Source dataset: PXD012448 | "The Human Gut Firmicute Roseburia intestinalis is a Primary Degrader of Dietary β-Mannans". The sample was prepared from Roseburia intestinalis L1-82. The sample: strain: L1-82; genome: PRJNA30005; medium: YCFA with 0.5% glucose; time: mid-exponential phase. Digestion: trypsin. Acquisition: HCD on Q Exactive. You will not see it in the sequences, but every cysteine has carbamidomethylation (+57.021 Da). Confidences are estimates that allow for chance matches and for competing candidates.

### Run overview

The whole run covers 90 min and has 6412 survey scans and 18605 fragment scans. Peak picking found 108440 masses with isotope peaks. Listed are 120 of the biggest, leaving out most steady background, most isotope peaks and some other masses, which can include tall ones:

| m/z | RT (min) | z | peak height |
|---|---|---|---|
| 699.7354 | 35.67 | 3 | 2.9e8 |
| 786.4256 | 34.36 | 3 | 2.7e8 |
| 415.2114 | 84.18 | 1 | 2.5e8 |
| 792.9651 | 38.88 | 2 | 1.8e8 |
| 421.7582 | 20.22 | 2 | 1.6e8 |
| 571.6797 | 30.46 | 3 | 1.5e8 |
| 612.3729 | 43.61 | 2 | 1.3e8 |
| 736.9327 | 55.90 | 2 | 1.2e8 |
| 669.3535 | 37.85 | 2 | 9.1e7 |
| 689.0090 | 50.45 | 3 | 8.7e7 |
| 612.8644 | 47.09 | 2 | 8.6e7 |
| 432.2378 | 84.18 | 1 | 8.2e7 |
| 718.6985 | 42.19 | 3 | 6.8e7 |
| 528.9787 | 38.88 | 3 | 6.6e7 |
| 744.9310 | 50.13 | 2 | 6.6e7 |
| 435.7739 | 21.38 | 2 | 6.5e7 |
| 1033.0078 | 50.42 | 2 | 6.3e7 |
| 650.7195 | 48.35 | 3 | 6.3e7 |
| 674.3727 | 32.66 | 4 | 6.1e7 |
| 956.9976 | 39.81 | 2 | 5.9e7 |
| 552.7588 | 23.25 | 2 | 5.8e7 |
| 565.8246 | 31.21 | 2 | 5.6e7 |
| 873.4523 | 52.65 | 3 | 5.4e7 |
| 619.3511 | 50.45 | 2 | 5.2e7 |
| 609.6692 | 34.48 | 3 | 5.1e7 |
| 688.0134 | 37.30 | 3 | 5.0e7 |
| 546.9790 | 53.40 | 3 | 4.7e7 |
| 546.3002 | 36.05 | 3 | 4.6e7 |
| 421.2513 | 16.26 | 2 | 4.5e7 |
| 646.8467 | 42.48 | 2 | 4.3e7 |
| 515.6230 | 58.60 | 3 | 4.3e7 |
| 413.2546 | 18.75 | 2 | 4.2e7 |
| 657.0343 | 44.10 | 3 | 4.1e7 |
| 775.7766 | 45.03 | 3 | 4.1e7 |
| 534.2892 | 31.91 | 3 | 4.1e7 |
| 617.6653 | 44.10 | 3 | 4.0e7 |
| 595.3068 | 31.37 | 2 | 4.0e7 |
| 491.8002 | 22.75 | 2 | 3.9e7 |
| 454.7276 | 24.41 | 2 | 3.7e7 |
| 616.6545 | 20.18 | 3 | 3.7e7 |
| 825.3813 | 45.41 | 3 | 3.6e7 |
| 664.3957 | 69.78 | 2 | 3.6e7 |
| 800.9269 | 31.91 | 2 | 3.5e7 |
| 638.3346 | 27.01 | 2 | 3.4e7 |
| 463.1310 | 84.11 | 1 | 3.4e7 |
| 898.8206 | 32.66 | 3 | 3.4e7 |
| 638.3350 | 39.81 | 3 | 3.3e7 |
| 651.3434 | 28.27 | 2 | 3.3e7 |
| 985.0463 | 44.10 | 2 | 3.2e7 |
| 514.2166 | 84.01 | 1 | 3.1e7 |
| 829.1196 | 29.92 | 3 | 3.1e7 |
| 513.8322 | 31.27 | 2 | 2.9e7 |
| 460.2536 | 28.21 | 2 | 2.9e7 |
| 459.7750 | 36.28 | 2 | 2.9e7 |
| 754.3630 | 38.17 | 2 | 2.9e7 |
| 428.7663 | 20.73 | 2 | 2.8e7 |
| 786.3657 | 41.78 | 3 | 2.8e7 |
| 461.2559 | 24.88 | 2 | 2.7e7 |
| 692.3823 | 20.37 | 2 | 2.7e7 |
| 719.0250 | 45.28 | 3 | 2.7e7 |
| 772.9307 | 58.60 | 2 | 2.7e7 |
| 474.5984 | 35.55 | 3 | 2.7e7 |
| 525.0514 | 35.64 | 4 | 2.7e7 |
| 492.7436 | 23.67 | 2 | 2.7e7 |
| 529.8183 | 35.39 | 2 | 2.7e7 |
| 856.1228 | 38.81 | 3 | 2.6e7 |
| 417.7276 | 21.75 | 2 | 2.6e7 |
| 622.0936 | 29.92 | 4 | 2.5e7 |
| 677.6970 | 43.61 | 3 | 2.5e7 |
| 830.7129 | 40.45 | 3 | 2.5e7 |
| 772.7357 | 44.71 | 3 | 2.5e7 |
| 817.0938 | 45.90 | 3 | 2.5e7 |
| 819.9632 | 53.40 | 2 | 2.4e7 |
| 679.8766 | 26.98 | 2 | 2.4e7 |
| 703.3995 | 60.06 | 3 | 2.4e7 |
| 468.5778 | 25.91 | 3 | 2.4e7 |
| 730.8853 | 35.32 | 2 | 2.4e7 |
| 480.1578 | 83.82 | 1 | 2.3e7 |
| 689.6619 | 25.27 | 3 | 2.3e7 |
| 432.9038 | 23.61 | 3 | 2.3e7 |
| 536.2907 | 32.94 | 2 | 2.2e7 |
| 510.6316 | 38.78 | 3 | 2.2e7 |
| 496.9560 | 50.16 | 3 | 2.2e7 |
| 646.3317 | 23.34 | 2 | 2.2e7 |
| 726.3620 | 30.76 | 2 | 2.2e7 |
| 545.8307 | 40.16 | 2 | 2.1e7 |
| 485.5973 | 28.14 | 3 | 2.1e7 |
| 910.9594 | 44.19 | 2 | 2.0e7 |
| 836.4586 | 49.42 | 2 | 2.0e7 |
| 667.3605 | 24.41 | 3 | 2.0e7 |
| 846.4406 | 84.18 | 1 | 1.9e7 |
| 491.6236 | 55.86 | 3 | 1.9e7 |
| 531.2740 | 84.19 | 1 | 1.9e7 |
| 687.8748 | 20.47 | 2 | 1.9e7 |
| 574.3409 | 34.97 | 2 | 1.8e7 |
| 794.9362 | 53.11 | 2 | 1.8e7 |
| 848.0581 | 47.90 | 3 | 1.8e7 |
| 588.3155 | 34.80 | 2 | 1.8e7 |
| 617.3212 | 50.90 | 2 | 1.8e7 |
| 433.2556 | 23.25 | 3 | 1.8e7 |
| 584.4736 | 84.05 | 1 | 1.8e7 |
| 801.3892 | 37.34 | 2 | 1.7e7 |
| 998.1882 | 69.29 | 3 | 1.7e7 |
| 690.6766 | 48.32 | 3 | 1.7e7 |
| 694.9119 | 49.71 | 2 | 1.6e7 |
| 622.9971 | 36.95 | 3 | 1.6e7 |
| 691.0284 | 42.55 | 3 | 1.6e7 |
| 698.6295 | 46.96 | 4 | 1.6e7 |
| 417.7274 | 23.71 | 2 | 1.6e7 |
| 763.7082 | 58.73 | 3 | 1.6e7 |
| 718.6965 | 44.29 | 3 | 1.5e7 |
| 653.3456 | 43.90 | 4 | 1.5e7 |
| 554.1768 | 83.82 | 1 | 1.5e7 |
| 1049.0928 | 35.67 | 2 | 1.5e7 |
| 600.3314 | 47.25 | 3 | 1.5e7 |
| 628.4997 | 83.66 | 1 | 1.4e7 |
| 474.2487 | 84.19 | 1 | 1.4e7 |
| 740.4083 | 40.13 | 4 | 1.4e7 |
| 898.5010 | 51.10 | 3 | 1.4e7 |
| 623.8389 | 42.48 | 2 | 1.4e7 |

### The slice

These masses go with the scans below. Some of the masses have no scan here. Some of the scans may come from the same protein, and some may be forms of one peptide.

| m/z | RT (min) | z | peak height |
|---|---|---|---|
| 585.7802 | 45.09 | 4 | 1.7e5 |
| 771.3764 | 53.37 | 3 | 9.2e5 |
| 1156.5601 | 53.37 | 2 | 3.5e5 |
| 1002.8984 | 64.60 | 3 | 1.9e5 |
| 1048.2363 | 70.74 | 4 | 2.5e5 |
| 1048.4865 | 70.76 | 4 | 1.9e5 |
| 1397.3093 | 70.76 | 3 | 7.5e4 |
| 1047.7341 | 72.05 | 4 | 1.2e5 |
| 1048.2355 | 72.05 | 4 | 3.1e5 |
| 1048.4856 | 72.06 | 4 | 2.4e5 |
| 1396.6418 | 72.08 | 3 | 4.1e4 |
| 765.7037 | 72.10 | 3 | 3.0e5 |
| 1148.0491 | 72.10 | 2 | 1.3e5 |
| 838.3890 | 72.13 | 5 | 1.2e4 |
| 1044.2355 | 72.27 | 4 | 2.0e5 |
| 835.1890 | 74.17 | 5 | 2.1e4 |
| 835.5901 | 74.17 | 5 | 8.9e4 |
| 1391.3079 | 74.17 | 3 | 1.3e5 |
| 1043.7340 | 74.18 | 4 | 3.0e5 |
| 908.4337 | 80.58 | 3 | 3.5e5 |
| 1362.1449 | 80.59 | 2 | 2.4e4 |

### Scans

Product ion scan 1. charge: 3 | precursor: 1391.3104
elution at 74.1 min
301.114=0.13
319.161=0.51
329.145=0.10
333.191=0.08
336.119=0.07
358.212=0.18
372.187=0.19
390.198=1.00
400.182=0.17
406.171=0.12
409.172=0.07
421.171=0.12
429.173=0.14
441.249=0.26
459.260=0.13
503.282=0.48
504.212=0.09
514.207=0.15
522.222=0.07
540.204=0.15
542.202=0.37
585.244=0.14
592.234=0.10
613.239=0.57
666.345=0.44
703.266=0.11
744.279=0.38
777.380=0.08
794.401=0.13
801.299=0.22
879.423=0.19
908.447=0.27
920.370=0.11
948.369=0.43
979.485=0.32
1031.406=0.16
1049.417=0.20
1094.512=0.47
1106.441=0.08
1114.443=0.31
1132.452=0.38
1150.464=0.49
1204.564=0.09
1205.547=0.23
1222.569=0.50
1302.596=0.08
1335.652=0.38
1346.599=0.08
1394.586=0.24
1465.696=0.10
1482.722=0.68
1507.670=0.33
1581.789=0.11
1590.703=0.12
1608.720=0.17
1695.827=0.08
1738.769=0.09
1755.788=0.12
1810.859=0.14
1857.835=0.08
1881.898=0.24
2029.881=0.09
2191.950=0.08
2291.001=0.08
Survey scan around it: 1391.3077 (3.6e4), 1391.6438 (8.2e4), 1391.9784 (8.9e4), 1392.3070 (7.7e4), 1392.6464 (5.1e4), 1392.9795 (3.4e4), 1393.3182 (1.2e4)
Interpreted peaks: y3 at 319.16, y4 at 390.20, y5 at 503.28, y6 at 666.35, y7 at 794.40, y8 at 908.45, y9 at 979.49, y10 at 1094.51, y11 at 1222.57, y12 at 1335.65, y13 at 1482.72, y14 at 1581.79, y15 at 1695.83, y16 at 1810.86, y17 at 1881.90, b5 at 542.20, b6 at 613.24, b7 at 744.28, b8 at 801.30, b9 at 948.37, b10 at 1049.42, b11 at 1150.46, b13 at 1394.59, b14 at 1507.67, b15 at 1608.72, b16 at 1755.79, b20 at 2191.95, b21 at 2291.00, y4-18 at 372.19, y7-17 at 777.38, y11-18 at 1204.56, y11-17 at 1205.55, y13-17 at 1465.70, b10-18 at 1031.41, b11-18 at 1132.45, b15-18 at 1590.70, a5 at 514.21, a6 at 585.24, a9 at 920.37, int ADN at 301.11, int DNV at 329.15, int GDY at 336.12, int PFL at 358.21, int VADN at 400.18, int NQY at 406.17, int FTGD at 421.17, int QDAN at 429.17, int TPFL at 459.26
Possible sequences: {"DSMAHAMGFTTPFLTFTGDYVADNVFIQDANQYIADGK": "99%"}
From: ABC transporter, solute-binding protein (RIL182_01586, C7G847)

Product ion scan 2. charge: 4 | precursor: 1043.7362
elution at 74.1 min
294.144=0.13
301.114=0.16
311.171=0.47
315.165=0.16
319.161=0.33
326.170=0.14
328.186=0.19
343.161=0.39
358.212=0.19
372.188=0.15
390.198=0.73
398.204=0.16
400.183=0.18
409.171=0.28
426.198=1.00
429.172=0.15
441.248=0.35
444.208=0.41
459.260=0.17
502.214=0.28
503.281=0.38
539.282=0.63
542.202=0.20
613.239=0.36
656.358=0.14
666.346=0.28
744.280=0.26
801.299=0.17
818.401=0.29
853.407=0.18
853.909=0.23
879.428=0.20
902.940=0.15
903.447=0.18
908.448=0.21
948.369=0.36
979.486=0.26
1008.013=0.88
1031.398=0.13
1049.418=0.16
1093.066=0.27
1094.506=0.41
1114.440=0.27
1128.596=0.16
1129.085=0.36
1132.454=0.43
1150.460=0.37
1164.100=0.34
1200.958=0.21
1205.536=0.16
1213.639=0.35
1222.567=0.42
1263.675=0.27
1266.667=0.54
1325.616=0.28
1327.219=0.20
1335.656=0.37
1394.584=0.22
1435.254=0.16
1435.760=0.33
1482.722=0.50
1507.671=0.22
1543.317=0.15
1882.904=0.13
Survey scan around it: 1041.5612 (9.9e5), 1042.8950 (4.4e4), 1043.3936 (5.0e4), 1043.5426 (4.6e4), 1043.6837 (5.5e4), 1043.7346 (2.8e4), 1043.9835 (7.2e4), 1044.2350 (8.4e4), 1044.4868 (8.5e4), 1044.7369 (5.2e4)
Same neutral mass as scan 1, in a different charge state and at about the same time. Recurring here: scan 1's y5, y6, y8, y9, y10, y11, y12 and y13.
Interpreted peaks: y3 at 319.16, y4 at 390.20, y5 at 503.28, y6 at 666.35, y8 at 908.45, y9 at 979.49, y10 at 1094.51, y11 at 1222.57, y12 at 1335.66, y13 at 1482.72, b5 at 542.20, b6 at 613.24, b7 at 744.28, b8 at 801.30, b9 at 948.37, b10 at 1049.42, b11 at 1150.46, b13 at 1394.58, b14 at 1507.67, y4-18 at 372.19, y11-17 at 1205.54, b10-18 at 1031.40, b11-18 at 1132.45, int ADN at 301.11, int PFL at 358.21, int VADN at 400.18, int QDAN at 429.17, int TPFL at 459.26
Possible sequences: {"DSMAHAMGFTTPFLTFTGDYVADNVFIQDANQYIADGK": "99%"}
From: ABC transporter, solute-binding protein (RIL182_01586, C7G847)

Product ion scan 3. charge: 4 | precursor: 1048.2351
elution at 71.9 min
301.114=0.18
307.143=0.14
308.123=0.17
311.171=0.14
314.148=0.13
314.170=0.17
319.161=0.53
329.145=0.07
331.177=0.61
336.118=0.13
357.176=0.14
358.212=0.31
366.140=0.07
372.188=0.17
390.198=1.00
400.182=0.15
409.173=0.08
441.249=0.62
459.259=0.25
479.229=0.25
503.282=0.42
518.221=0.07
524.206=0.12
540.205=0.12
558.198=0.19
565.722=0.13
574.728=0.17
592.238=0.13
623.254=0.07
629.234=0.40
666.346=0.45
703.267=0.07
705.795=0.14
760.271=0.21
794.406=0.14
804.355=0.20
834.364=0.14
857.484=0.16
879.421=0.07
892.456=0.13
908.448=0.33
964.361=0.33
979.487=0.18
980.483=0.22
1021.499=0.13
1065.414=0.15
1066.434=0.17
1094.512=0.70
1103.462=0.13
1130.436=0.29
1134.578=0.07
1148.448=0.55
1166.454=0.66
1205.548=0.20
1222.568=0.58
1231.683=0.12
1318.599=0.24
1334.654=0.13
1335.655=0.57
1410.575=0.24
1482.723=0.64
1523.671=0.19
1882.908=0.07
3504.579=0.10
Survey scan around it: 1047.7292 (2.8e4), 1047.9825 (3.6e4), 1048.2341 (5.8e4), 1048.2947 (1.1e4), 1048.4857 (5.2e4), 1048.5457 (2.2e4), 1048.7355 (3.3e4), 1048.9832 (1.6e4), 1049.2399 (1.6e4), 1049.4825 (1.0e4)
Interpreted peaks: y3 at 319.16, y4 at 390.20, y5 at 503.28, y6 at 666.35, y7 at 794.41, y8 at 908.45, y9 at 979.49, y10 at 1094.51, y11 at 1222.57, y12 at 1335.66, y13 at 1482.72, b5 at 558.20, b6 at 629.23, b7 at 760.27, b9 at 964.36, b10 at 1065.41, b11 at 1166.45, b13 at 1410.58, b13^2 at 705.80, b14 at 1523.67, y4-18 at 372.19, y11-17 at 1205.55, b10-18^2 at 524.21, b11-18 at 1148.45, b11-18^2 at 574.73, b12-18^2 at 623.25, b32-18 at 3504.58, int ADN at 301.11, int ANQ at 314.15, int DNV at 329.15, int GDY at 336.12, int IQD at 357.18, int PFL at 358.21, int VADN at 400.18, int TPFL at 459.26, y9+i at 980.48
Possible sequences: {"DSM(+15.99)AHAMGFTTPFLTFTGDYVADNVFIQDANQYIADGK isolated at M+2": "90%", "DSM(+15.99)AHAMGFTTPFLTFTGDYVADN(+0.98)VFIQDANQYIADGK isolated at M+1": "10%"}
Deamidation and a 13C precursor both add about 1 Da.
From: ABC transporter, solute-binding protein (RIL182_01586, C7G847)

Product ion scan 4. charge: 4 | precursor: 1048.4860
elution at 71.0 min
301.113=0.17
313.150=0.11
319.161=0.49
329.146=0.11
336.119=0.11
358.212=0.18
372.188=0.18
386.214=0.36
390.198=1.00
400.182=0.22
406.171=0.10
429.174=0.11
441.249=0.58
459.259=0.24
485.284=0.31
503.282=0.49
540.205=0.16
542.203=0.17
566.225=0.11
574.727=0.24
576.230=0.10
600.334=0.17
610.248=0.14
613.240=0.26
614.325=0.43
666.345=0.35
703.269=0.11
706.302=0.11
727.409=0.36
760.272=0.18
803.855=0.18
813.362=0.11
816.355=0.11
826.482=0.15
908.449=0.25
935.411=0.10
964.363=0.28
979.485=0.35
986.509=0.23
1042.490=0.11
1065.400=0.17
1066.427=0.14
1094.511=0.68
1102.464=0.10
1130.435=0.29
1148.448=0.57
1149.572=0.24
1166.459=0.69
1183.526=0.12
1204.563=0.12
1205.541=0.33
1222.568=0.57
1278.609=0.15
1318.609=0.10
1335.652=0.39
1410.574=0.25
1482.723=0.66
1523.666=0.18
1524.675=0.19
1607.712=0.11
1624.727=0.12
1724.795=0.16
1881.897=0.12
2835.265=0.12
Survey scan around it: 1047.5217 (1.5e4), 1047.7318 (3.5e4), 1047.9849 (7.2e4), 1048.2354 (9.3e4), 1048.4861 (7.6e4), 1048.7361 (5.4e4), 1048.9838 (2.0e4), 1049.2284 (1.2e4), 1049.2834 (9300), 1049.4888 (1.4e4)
Interpreted peaks: y3 at 319.16, y4 at 390.20, y5 at 503.28, y6 at 666.35, y8 at 908.45, y9 at 979.49, y10 at 1094.51, y11 at 1222.57, y12 at 1335.65, y13 at 1482.72, y17 at 1881.90, b5 at 542.20, b6 at 613.24, b7 at 760.27, b9 at 964.36, b11 at 1166.46, b13 at 1410.57, b14 at 1523.67, y4-18 at 372.19, y11-18 at 1204.56, y11-17 at 1205.54, b11-64 at 1102.46, b11-18 at 1148.45, b11-18^2 at 574.73, b15-18^2 at 803.86, int ADN at 301.11, int DNV at 329.15, int GDY at 336.12, int PFL at 358.21, int VADN at 400.18, int NQY at 406.17, int QDAN at 429.17, int TPFL at 459.26, b14+i at 1524.68
Possible sequences: {"DSMAHAM(+15.99)GFTTPFLTFTGDYVADNVFIQDANQYIADGK isolated at M+3": "98%"}
From: ABC transporter, solute-binding protein (RIL182_01586, C7G847)

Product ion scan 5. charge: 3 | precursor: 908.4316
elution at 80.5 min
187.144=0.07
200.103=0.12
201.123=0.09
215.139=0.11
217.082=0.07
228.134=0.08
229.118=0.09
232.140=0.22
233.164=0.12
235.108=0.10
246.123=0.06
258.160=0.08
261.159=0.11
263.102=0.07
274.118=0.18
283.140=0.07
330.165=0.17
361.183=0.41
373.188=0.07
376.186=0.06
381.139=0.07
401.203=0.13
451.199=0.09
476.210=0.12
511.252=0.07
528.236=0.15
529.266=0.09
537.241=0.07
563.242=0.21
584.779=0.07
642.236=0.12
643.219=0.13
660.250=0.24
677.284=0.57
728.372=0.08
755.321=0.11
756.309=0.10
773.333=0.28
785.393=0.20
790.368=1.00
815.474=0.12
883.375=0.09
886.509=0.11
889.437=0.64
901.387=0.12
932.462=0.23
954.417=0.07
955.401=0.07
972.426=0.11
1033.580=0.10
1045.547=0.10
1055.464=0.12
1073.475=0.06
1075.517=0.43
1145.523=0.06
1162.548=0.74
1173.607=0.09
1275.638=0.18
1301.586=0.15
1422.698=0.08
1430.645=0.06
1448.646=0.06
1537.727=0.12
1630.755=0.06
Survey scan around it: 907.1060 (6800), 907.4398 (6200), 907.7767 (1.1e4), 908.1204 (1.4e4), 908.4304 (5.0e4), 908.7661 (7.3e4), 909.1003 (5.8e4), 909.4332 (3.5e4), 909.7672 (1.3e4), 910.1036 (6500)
Interpreted peaks: y2 at 232.14, y3 at 361.18, y4 at 476.21, y5 at 563.24, y6 at 677.28, y7 at 790.37, y8 at 889.44, y9 at 1075.52, y10 at 1162.55, y11 at 1275.64, y12 at 1422.70, y13 at 1537.73, b2 at 200.10, b6 at 660.25, b7 at 773.33, b8 at 901.39, b9 at 972.43, b10 at 1073.48, b12 at 1301.59, b13 at 1448.65, y10-17 at 1145.52, b6-18 at 642.24, b6-17 at 643.22, b7-18 at 755.32, b7-17 at 756.31, b8-18 at 883.38, b9-18 at 954.42, b9-17 at 955.40, b10-18 at 1055.46, b13-18 at 1430.65, b15-18 at 1630.76, int TL-28 at 187.14, int LS at 201.12, int TL at 215.14, int SE at 217.08, int IN at 228.13, int DI at 229.12, int FL-28 at 233.16, int DF-28 at 235.11, int SW-28 at 246.12, int FL at 261.16, int DF at 263.10, int SW at 274.12, int TLD at 330.17, int SWV at 373.19, int LDF at 376.19, int ATLD at 401.20
Possible sequences: {"QASEEDIQATLDFLSWVINSDEGR": "99%"}
From: ABC transporter, solute-binding protein (RIL182_01586, C7G847)

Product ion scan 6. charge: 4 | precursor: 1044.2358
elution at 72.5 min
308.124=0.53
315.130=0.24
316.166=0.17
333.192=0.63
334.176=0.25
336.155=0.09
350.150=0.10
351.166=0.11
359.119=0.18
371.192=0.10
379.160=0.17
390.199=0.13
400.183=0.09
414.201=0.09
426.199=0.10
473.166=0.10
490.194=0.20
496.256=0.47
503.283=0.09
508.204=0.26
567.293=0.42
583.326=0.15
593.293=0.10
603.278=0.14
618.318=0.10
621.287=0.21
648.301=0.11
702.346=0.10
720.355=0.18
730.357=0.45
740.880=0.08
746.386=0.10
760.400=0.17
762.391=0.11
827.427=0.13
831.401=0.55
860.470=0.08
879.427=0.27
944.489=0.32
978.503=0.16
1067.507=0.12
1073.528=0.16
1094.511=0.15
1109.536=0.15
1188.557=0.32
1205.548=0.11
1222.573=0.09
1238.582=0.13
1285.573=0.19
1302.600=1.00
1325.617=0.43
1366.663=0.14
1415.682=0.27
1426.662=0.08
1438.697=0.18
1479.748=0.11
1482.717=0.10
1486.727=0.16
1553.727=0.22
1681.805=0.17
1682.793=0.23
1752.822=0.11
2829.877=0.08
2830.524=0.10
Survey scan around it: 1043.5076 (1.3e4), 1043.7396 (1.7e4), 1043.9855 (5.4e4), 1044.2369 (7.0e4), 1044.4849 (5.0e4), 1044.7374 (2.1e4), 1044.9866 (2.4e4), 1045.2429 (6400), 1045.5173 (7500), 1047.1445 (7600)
Interpreted peaks: y4 at 390.20, y5 at 503.28, y10 at 1094.51, y11 at 1222.57, y13 at 1482.72, y11-17 at 1205.55, y11-17^2 at 603.28, y28-17^2 at 1553.73
Possible sequences: {"DSMAHAMGFTTPFLTFTGDYVADNVFIQDANQYIADGK isolated at M+2": "50%", "DSMAHAMGFTTPFLTFTGDYVADN(+0.98)VFIQDANQYIADGK isolated at M+1": "5%"}
Deamidation and a 13C precursor both add about 1 Da.
From: ABC transporter, solute-binding protein (RIL182_01586, C7G847), if the peptide is right

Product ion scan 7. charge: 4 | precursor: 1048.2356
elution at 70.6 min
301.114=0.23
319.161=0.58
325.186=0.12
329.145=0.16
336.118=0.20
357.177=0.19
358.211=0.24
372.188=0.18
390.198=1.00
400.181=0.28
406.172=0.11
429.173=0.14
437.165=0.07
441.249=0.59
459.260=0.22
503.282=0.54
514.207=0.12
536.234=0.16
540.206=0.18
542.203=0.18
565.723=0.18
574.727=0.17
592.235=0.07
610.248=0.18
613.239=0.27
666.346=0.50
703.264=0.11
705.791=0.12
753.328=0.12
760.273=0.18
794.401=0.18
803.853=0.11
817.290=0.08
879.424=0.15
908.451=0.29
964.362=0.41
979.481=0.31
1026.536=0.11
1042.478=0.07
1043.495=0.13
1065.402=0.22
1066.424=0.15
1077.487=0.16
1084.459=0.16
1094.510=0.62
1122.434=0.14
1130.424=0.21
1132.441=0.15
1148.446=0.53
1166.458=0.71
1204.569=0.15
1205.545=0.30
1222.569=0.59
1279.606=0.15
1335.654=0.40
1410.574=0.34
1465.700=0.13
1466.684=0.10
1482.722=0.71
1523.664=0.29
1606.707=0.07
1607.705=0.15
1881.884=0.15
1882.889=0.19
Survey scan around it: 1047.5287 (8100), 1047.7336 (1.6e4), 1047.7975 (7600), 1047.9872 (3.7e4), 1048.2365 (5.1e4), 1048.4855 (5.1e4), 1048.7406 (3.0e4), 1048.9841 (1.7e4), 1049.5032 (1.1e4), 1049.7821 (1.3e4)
Interpreted peaks: y3 at 319.16, y4 at 390.20, y5 at 503.28, y6 at 666.35, y7 at 794.40, y8 at 908.45, y9 at 979.48, y10 at 1094.51, y11 at 1222.57, y12 at 1335.65, y13 at 1482.72, y17 at 1881.88, b5 at 542.20, b6 at 613.24, b7 at 760.27, b8 at 817.29, b9 at 964.36, b10 at 1065.40, b11 at 1166.46, b13 at 1410.57, b13^2 at 705.79, b14 at 1523.66, y4-18 at 372.19, y10-17 at 1077.49, y11-18 at 1204.57, y11-17 at 1205.55, y13-17 at 1465.70, b11-18 at 1148.45, b11-18^2 at 574.73, b14-18^2 at 753.33, b15-18 at 1606.71, b15-18^2 at 803.85, a5 at 514.21, int ADN at 301.11, int DNV at 329.15, int GDY at 336.12, int IQD at 357.18, int PFL at 358.21, int VADN at 400.18, int NQY at 406.17, int QDAN at 429.17, int TGDY at 437.17, int TPFL at 459.26, b15-18+i at 1607.71, y17+i at 1882.89
Possible sequences: {"DSMAHAM(+15.99)GFTTPFLTFTGDYVADNVFIQDANQYIADGK isolated at M+2": "95%"}
From: ABC transporter, solute-binding protein (RIL182_01586, C7G847)

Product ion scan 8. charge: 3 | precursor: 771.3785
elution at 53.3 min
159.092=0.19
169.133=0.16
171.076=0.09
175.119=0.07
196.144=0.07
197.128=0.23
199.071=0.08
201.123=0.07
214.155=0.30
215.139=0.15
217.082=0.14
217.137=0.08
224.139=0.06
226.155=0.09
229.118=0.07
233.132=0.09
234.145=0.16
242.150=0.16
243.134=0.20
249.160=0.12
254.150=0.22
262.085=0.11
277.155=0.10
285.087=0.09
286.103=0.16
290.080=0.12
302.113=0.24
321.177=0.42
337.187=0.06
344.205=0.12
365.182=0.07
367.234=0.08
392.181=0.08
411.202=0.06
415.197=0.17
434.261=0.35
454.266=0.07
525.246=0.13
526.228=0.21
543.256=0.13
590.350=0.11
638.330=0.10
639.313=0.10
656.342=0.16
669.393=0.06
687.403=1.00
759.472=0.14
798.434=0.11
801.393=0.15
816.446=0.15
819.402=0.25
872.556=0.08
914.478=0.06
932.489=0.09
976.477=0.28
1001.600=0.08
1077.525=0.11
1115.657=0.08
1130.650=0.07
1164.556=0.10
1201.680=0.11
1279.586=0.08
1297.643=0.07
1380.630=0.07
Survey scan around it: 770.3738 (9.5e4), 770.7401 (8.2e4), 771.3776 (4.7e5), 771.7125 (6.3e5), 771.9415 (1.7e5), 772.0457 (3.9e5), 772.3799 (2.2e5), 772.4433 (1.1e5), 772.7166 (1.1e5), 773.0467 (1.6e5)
Interpreted peaks: y2 at 234.15, y3 at 321.18, y4 at 434.26, y6 at 590.35, y7 at 687.40, y7^2 at 344.21, y8 at 816.45, y9 at 976.48, y10 at 1077.53, y11 at 1164.56, y12 at 1279.59, y13 at 1380.63, b2 at 242.15, b4 at 543.26, b5 at 656.34, b6 at 819.40, b7 at 932.49, y7-18 at 669.39, y8-18 at 798.43, b2-18 at 224.14, b3-17 at 411.20, b4-18 at 525.25, b4-17 at 526.23, b5-18 at 638.33, b5-17 at 639.31, b6-18 at 801.39, b7-18 at 914.48, a2 at 214.16, int IT-18 at 197.13, int TD-18 at 199.07, int LS at 201.12, int IT at 215.14, int TD at 217.08, int DL at 229.12, int LY-28 at 249.16, int PGV at 254.15, int TC at 262.09, int LY at 277.16, int CE at 290.08, int WD at 302.11, int PGVL at 367.23, int DLY at 392.18, int IWD at 415.20, int PGVLS at 454.27, Imm-W at 159.09
Possible sequences: {"QIWDLYITDSTCEPGVLSSK": "99%"}
From: ABC transporter, solute-binding protein (RIL182_01586, C7G847)

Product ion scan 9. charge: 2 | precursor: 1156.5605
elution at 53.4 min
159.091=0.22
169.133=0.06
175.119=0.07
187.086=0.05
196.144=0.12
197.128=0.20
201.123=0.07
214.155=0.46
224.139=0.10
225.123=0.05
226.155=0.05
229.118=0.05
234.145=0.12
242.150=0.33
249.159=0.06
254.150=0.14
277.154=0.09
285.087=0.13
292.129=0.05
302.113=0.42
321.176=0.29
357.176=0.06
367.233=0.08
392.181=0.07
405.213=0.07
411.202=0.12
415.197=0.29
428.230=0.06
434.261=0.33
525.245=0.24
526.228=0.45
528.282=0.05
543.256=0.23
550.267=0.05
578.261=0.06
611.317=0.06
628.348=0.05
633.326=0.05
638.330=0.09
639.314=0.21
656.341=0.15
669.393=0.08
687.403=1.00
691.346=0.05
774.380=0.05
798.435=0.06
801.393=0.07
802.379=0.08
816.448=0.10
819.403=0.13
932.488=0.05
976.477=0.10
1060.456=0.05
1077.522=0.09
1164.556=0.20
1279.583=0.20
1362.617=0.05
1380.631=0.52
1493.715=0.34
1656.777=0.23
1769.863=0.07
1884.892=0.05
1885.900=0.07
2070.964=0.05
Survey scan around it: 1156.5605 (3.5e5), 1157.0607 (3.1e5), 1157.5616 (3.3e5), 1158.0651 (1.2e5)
Same neutral mass as scan 8, at another charge and at about the same time. Shared peaks include that scan's y4, y7, y8, y9, y10, y11, y12 and y13.
Interpreted peaks: y2 at 234.15, y3 at 321.18, y4 at 434.26, y7 at 687.40, y8 at 816.45, y9 at 976.48, y10 at 1077.52, y11 at 1164.56, y12 at 1279.58, y13 at 1380.63, y14 at 1493.72, y15 at 1656.78, y16 at 1769.86, y17 at 1884.89, y18 at 2070.96, b2 at 242.15, b3 at 428.23, b4 at 543.26, b5 at 656.34, b6 at 819.40, b7 at 932.49, y7-18 at 669.39, y8-18 at 798.44, y13-18 at 1362.62, b2-18 at 224.14, b2-17 at 225.12, b3-17 at 411.20, b4-18 at 525.25, b4-17 at 526.23, b5-18 at 638.33, b5-17 at 639.31, b6-18 at 801.39, b6-17 at 802.38, a2 at 214.16, a5 at 628.35, int LS at 201.12, int DL at 229.12, int LY-28 at 249.16, int PGV at 254.15, int LY at 277.15, int WD at 302.11, int PGVL at 367.23, int DLY at 392.18, int IWD at 415.20, int IWDL at 528.28, int WDLY at 578.26, Imm-W at 159.09, y17+i at 1885.90
Possible sequences: {"QIWDLYITDSTCEPGVLSSK": "99%"}
From: ABC transporter, solute-binding protein (RIL182_01586, C7G847)

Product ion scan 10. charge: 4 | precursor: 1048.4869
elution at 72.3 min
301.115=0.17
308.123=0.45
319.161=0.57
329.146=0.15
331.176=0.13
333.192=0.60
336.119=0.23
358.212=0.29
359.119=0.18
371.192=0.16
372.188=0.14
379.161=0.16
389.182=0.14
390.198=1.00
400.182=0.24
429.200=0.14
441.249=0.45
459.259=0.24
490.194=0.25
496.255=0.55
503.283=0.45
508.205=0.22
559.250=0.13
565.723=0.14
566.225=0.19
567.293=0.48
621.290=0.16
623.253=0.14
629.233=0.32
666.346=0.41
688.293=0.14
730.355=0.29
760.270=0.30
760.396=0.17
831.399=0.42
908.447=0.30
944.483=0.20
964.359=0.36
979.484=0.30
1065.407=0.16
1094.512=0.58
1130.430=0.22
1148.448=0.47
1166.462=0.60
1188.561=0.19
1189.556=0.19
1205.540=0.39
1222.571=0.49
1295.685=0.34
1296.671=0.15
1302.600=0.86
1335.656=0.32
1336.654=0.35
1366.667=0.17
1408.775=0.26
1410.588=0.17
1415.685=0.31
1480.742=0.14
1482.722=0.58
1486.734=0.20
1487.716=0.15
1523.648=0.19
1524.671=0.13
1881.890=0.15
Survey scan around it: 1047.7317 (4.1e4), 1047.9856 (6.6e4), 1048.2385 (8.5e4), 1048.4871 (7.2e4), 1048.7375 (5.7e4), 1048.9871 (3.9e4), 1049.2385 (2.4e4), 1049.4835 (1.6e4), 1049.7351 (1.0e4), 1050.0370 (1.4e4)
Interpreted peaks: y3 at 319.16, y4 at 390.20, y5 at 503.28, y6 at 666.35, y8 at 908.45, y9 at 979.48, y10 at 1094.51, y11 at 1222.57, y12 at 1335.66, y13 at 1482.72, y17 at 1881.89, b6 at 629.23, b7 at 760.27, b9 at 964.36, b10 at 1065.41, b11 at 1166.46, b13 at 1410.59, y4-18 at 372.19, y11-17 at 1205.54, b11-18 at 1148.45, b12-18^2 at 623.25, int ADN at 301.12, int DNV at 329.15, int GDY at 336.12, int PFL at 358.21, int VADN at 400.18, int TPFL at 459.26, y12+i at 1336.65
Possible sequences: {"DSM(+15.99)AHAMGFTTPFLTFTGDYVADNVFIQDANQYIADGK isolated at M+3": "80%", "DSMAHAM(+15.99)GFTTPFLTFTGDYVADNVFIQDANQYIADGK isolated at M+3": "5%"}
Too few site-determining ions to place the modification firmly.
From: ABC transporter, solute-binding protein (RIL182_01586, C7G847)

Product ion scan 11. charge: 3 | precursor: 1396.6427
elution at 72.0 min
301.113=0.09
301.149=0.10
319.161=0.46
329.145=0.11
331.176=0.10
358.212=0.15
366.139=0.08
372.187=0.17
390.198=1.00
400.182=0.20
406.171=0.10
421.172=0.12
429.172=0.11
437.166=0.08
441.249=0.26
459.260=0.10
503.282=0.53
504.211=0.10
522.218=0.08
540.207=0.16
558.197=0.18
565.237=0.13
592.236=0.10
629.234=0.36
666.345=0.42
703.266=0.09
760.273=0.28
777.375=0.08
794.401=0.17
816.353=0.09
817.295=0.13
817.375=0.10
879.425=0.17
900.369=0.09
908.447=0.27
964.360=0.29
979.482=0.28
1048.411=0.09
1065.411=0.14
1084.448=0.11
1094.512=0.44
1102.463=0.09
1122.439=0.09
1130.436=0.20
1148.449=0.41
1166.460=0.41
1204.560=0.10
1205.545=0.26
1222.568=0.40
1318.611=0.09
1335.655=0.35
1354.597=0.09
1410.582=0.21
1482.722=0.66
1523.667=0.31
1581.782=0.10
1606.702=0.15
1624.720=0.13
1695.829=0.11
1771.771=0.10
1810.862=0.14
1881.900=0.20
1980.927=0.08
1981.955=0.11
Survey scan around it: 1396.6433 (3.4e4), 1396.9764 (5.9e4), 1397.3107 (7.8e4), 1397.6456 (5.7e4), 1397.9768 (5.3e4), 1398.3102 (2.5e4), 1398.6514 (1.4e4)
Relative to scan 2, the neutral mass is about 15.99 Da heavier. Recurring here: that scan's y5, y6, y8, y9, y10, y11, y12 and y13. Moved by the same mass: that scan's b5 to 558.20, b6 to 629.23, b7 to 760.27, b8 to 817.30, b9 to 964.36.
Interpreted peaks: y3 at 319.16, y4 at 390.20, y5 at 503.28, y6 at 666.35, y7 at 794.40, y8 at 908.45, y9 at 979.48, y10 at 1094.51, y11 at 1222.57, y12 at 1335.66, y13 at 1482.72, y14 at 1581.78, y15 at 1695.83, y16 at 1810.86, y17 at 1881.90, b5 at 558.20, b6 at 629.23, b7 at 760.27, b8 at 817.30, b9 at 964.36, b10 at 1065.41, b11 at 1166.46, b13 at 1410.58, b14 at 1523.67, b15 at 1624.72, b16 at 1771.77, y3-18 at 301.15, y4-18 at 372.19, y7-17 at 777.38, y11-18 at 1204.56, y11-17 at 1205.55, b6-64 at 565.24, b9-64 at 900.37, b11-64 at 1102.46, b11-18 at 1148.45, b15-18 at 1606.70, int ADN at 301.11, int DNV at 329.15, int PFL at 358.21, int VADN at 400.18, int NQY at 406.17, int FTGD at 421.17, int QDAN at 429.17, int TGDY at 437.17, int TPFL at 459.26
Possible sequences: {"DSM(+15.99)AHAMGFTTPFLTFTGDYVADNVFIQDANQYIADGK": "99%"}
From: ABC transporter, solute-binding protein (RIL182_01586, C7G847)

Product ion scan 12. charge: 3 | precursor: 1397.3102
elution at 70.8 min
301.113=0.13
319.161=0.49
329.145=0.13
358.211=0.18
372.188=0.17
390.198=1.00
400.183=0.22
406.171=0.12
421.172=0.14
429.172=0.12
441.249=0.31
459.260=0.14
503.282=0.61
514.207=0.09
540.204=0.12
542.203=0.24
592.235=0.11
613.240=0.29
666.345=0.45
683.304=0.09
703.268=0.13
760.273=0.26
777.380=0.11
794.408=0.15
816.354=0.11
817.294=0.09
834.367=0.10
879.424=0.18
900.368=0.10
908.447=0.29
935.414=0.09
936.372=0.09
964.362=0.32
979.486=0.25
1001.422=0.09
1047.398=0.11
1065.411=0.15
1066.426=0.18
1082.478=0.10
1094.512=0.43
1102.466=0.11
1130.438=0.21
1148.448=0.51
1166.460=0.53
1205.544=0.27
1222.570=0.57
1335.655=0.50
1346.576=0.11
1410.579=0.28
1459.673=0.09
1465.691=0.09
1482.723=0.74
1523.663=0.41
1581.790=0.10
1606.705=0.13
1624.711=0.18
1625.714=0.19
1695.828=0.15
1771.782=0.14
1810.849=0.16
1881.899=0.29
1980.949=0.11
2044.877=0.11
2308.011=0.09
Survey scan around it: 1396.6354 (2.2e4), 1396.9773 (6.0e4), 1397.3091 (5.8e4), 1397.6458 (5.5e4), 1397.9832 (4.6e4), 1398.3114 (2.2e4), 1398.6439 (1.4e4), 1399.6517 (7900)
Interpreted peaks: y3 at 319.16, y4 at 390.20, y5 at 503.28, y6 at 666.35, y7 at 794.41, y8 at 908.45, y9 at 979.49, y10 at 1094.51, y11 at 1222.57, y12 at 1335.66, y13 at 1482.72, y14 at 1581.79, y15 at 1695.83, y16 at 1810.85, y17 at 1881.90, y18 at 1980.95, b5 at 542.20, b6 at 613.24, b7 at 760.27, b8 at 817.29, b9 at 964.36, b10 at 1065.41, b11 at 1166.46, b13 at 1410.58, b14 at 1523.66, b15 at 1624.71, b16 at 1771.78, b19 at 2044.88, y4-18 at 372.19, y7-17 at 777.38, y11-17 at 1205.54, y13-17 at 1465.69, b9-64 at 900.37, b10-18 at 1047.40, b11-64 at 1102.47, b11-18 at 1148.45, b13-64 at 1346.58, b14-64 at 1459.67, b15-18 at 1606.71, a5 at 514.21, a9 at 936.37, int ADN at 301.11, int DNV at 329.15, int PFL at 358.21, int VADN at 400.18, int NQY at 406.17, int FTGD at 421.17, int QDAN at 429.17, int TPFL at 459.26, b15+i at 1625.71
Possible sequences: {"DSMAHAM(+15.99)GFTTPFLTFTGDYVADNVFIQDANQYIADGK isolated at M+2": "99%"}
From: ABC transporter, solute-binding protein (RIL182_01586, C7G847)

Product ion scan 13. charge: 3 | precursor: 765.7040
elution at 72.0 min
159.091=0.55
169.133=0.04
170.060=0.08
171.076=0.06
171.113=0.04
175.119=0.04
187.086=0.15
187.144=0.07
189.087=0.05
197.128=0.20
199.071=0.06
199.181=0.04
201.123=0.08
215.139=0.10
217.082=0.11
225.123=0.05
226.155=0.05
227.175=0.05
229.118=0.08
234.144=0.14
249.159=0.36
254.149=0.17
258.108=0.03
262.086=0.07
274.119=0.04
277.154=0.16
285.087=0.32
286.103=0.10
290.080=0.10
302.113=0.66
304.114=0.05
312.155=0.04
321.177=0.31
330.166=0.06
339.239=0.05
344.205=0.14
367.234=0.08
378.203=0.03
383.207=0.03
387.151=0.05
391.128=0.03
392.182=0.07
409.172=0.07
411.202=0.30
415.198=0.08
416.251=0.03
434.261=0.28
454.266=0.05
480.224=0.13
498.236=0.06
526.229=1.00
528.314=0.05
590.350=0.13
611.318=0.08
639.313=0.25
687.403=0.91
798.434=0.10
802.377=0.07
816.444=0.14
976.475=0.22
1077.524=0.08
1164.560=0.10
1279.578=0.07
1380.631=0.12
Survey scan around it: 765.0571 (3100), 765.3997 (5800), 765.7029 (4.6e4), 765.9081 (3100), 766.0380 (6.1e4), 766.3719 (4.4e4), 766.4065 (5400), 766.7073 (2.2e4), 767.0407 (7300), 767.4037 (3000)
Relative to scan 9, the neutral mass is about 17.02 Da lighter. The peaks in common include scan 9's y4, y7, y8, y9, y10, y11, y12 and y13. Moved by the same mass: that scan's b4 to 526.23, b5 to 639.31, b6 to 802.38.
Interpreted peaks: y2 at 234.14, y3 at 321.18, y4 at 434.26, y6 at 590.35, y7 at 687.40, y7^2 at 344.21, y8 at 816.44, y9 at 976.48, y10 at 1077.52, y11 at 1164.56, y12 at 1279.58, y13 at 1380.63, b2 at 225.12, b3 at 411.20, b4 at 526.23, b5 at 639.31, b6 at 802.38, y4-18 at 416.25, y8-18 at 798.43, y9-17^2 at 480.22, a2 at 197.13, a3 at 383.21, a4 at 498.24, a5 at 611.32, int ST-18 at 171.08, int IT-28 at 187.14, int ST at 189.09, int TD-18 at 199.07, int LS at 201.12, int IT at 215.14, int TD at 217.08, int DL at 229.12, int LY-28 at 249.16, int PGV at 254.15, int TC at 262.09, int WD-28 at 274.12, int LY at 277.15, int TDS-18 at 286.10, int CE at 290.08, int WD at 302.11, int TDS at 304.11, int ITD-18 at 312.16, int ITD at 330.17, int PGVL at 367.23, int YIT at 378.20, int TCE at 391.13, int DLY at 392.18, int IWD at 415.20, int PGVLS at 454.27, Imm-W at 159.09
Possible sequences: {"(-17.03)-QIWDLYITDSTCEPGVLSSK": "99%"}
From: ABC transporter, solute-binding protein (RIL182_01586, C7G847)

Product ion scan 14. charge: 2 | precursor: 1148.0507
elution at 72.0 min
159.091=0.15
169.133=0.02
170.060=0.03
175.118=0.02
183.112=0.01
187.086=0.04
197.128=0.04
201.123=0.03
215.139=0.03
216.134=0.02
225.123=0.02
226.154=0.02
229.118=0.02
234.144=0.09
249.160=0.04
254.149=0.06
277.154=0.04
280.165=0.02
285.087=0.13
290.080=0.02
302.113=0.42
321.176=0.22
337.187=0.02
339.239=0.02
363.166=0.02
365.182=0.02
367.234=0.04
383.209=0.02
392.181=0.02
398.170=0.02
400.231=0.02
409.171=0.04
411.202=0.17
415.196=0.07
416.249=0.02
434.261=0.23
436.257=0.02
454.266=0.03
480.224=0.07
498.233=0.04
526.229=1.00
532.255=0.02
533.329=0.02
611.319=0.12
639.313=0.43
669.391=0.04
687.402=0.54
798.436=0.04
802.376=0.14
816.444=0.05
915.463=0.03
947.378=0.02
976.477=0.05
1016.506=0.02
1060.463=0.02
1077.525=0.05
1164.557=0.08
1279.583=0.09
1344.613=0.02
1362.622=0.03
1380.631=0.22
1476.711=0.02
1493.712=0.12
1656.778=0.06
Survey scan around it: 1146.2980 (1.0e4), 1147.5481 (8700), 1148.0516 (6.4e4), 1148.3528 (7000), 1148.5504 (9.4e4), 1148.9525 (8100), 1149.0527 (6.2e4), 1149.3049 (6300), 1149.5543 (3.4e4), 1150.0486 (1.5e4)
The same neutral mass as scan 13, in a different charge state and at about the same time. Shared peaks include scan 13's y4, y7, y8, y9, y10, y11, y12 and y13.
Interpreted peaks: y2 at 234.14, y3 at 321.18, y4 at 434.26, y5 at 533.33, y7 at 687.40, y8 at 816.44, y9 at 976.48, y10 at 1077.53, y11 at 1164.56, y12 at 1279.58, y13 at 1380.63, y14 at 1493.71, y15 at 1656.78, b2 at 225.12, b3 at 411.20, b4 at 526.23, b5 at 639.31, b6 at 802.38, b7 at 915.46, b8 at 1016.51, y2-18 at 216.13, y4-18 at 416.25, y7-18 at 669.39, y8-18 at 798.44, y13-18 at 1362.62, a2 at 197.13, a3 at 383.21, a4 at 498.23, a5 at 611.32, int LS-18 at 183.11, int LS at 201.12, int IT at 215.14, int DL at 229.12, int LY-28 at 249.16, int PGV at 254.15, int LY at 277.15, int CE at 290.08, int WD at 302.11, int PGVL at 367.23, int DLY at 392.18, int IWD at 415.20, int PGVLS at 454.27, Imm-W at 159.09
Possible sequences: {"(-17.03)-QIWDLYITDSTCEPGVLSSK": "99%"}
From: ABC transporter, solute-binding protein (RIL182_01586, C7G847)

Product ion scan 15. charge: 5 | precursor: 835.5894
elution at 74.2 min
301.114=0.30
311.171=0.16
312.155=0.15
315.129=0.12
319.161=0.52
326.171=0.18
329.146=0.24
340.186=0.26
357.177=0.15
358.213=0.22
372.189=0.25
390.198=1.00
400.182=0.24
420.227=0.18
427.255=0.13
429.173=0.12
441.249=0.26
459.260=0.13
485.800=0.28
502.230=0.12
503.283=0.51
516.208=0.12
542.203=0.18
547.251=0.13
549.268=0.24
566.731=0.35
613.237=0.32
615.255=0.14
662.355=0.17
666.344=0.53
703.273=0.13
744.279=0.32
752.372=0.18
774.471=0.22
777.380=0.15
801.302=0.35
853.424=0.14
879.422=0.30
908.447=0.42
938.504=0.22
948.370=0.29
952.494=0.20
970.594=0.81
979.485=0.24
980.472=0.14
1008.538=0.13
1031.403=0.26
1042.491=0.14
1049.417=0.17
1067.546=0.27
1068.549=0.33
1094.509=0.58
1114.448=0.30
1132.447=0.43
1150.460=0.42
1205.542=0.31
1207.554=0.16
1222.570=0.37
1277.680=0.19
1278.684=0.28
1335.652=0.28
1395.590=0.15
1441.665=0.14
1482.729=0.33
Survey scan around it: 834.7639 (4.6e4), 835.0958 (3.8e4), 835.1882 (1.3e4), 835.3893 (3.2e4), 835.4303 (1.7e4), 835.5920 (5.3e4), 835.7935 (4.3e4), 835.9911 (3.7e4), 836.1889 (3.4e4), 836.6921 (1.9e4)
Interpreted peaks: y3 at 319.16, y4 at 390.20, y5 at 503.28, y6 at 666.34, y8 at 908.45, y9 at 979.49, y10 at 1094.51, y11 at 1222.57, y12 at 1335.65, y13 at 1482.73, b5 at 542.20, b6 at 613.24, b7 at 744.28, b8 at 801.30, b9 at 948.37, b10 at 1049.42, b11 at 1150.46, y4-18 at 372.19, y7-17 at 777.38, y11-17 at 1205.54, b10-18 at 1031.40, b10-18^2 at 516.21, b11-18 at 1132.45, b11-18^2 at 566.73, b12-18^2 at 615.26, int ADN at 301.11, int QDA at 315.13, int DNV at 329.15, int IQD at 357.18, int PFL at 358.21, int VADN at 400.18, int QDAN at 429.17, int TPFL at 459.26
Possible sequences: {"DSMAHAMGFTTPFLTFTGDYVADNVFIQDANQYIADGK isolated at M+2": "75%", "DSMAHAMGFTTPFLTFTGDYVADN(+0.98)VFIQDANQYIADGK isolated at M+1": "15%"}
Deamidation and a 13C precursor both add about 1 Da.
From: ABC transporter, solute-binding protein (RIL182_01586, C7G847)

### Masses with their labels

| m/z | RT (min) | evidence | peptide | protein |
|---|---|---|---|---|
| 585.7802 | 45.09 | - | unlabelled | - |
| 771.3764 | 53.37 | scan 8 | QIWDLYITDSTCEPGVLSSK | ABC transporter, solute-binding protein (C7G847) |
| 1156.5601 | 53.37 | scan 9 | QIWDLYITDSTCEPGVLSSK | ABC transporter, solute-binding protein (C7G847) |
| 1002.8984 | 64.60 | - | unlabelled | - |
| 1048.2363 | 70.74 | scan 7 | DSMAHAM(+15.99)GFTTPFLTFTGDYVADNVFIQDANQYIADGK isolated at M+2 | ABC transporter, solute-binding protein (C7G847) |
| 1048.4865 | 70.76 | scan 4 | DSMAHAM(+15.99)GFTTPFLTFTGDYVADNVFIQDANQYIADGK isolated at M+3 | ABC transporter, solute-binding protein (C7G847) |
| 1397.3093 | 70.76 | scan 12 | DSMAHAM(+15.99)GFTTPFLTFTGDYVADNVFIQDANQYIADGK isolated at M+2 | ABC transporter, solute-binding protein (C7G847) |
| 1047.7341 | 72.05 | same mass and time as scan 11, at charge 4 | DSM(+15.99)AHAMGFTTPFLTFTGDYVADNVFIQDANQYIADGK | ABC transporter, solute-binding protein (C7G847) |
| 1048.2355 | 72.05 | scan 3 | DSM(+15.99)AHAMGFTTPFLTFTGDYVADNVFIQDANQYIADGK isolated at M+2 | ABC transporter, solute-binding protein (C7G847) |
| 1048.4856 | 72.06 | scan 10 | DSM(+15.99)AHAMGFTTPFLTFTGDYVADNVFIQDANQYIADGK isolated at M+3 (site uncertain) | ABC transporter, solute-binding protein (C7G847) |
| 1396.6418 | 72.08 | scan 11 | DSM(+15.99)AHAMGFTTPFLTFTGDYVADNVFIQDANQYIADGK | ABC transporter, solute-binding protein (C7G847) |
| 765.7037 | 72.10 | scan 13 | (-17.03)-QIWDLYITDSTCEPGVLSSK | ABC transporter, solute-binding protein (C7G847) |
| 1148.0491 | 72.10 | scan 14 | (-17.03)-QIWDLYITDSTCEPGVLSSK | ABC transporter, solute-binding protein (C7G847) |
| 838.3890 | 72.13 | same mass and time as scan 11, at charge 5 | DSM(+15.99)AHAMGFTTPFLTFTGDYVADNVFIQDANQYIADGK | ABC transporter, solute-binding protein (C7G847) |
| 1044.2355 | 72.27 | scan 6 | DSMAHAMGFTTPFLTFTGDYVADNVFIQDANQYIADGK isolated at M+2 (uncertain) | ABC transporter, solute-binding protein (C7G847), if the peptide is right |
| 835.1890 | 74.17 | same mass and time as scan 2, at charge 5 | DSMAHAMGFTTPFLTFTGDYVADNVFIQDANQYIADGK | ABC transporter, solute-binding protein (C7G847) |
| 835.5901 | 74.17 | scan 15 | DSMAHAMGFTTPFLTFTGDYVADNVFIQDANQYIADGK isolated at M+2 (uncertain) | ABC transporter, solute-binding protein (C7G847) |
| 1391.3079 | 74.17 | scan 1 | DSMAHAMGFTTPFLTFTGDYVADNVFIQDANQYIADGK | ABC transporter, solute-binding protein (C7G847) |
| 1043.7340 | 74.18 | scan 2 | DSMAHAMGFTTPFLTFTGDYVADNVFIQDANQYIADGK | ABC transporter, solute-binding protein (C7G847) |
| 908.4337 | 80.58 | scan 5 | QASEEDIQATLDFLSWVINSDEGR | ABC transporter, solute-binding protein (C7G847) |
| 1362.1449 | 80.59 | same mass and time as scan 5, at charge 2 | QASEEDIQATLDFLSWVINSDEGR | ABC transporter, solute-binding protein (C7G847) |

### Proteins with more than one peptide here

- Scans 1, 2, 3, 4, 5, 7, 8, 9, 10, 11, 12, 13, 14 and 15: 3 peptides of ABC transporter, solute-binding protein (RIL182_01586, C7G847). These scans cover residues 282-301 and 372-433 of its 487 residues. Scan 6 may belong here too.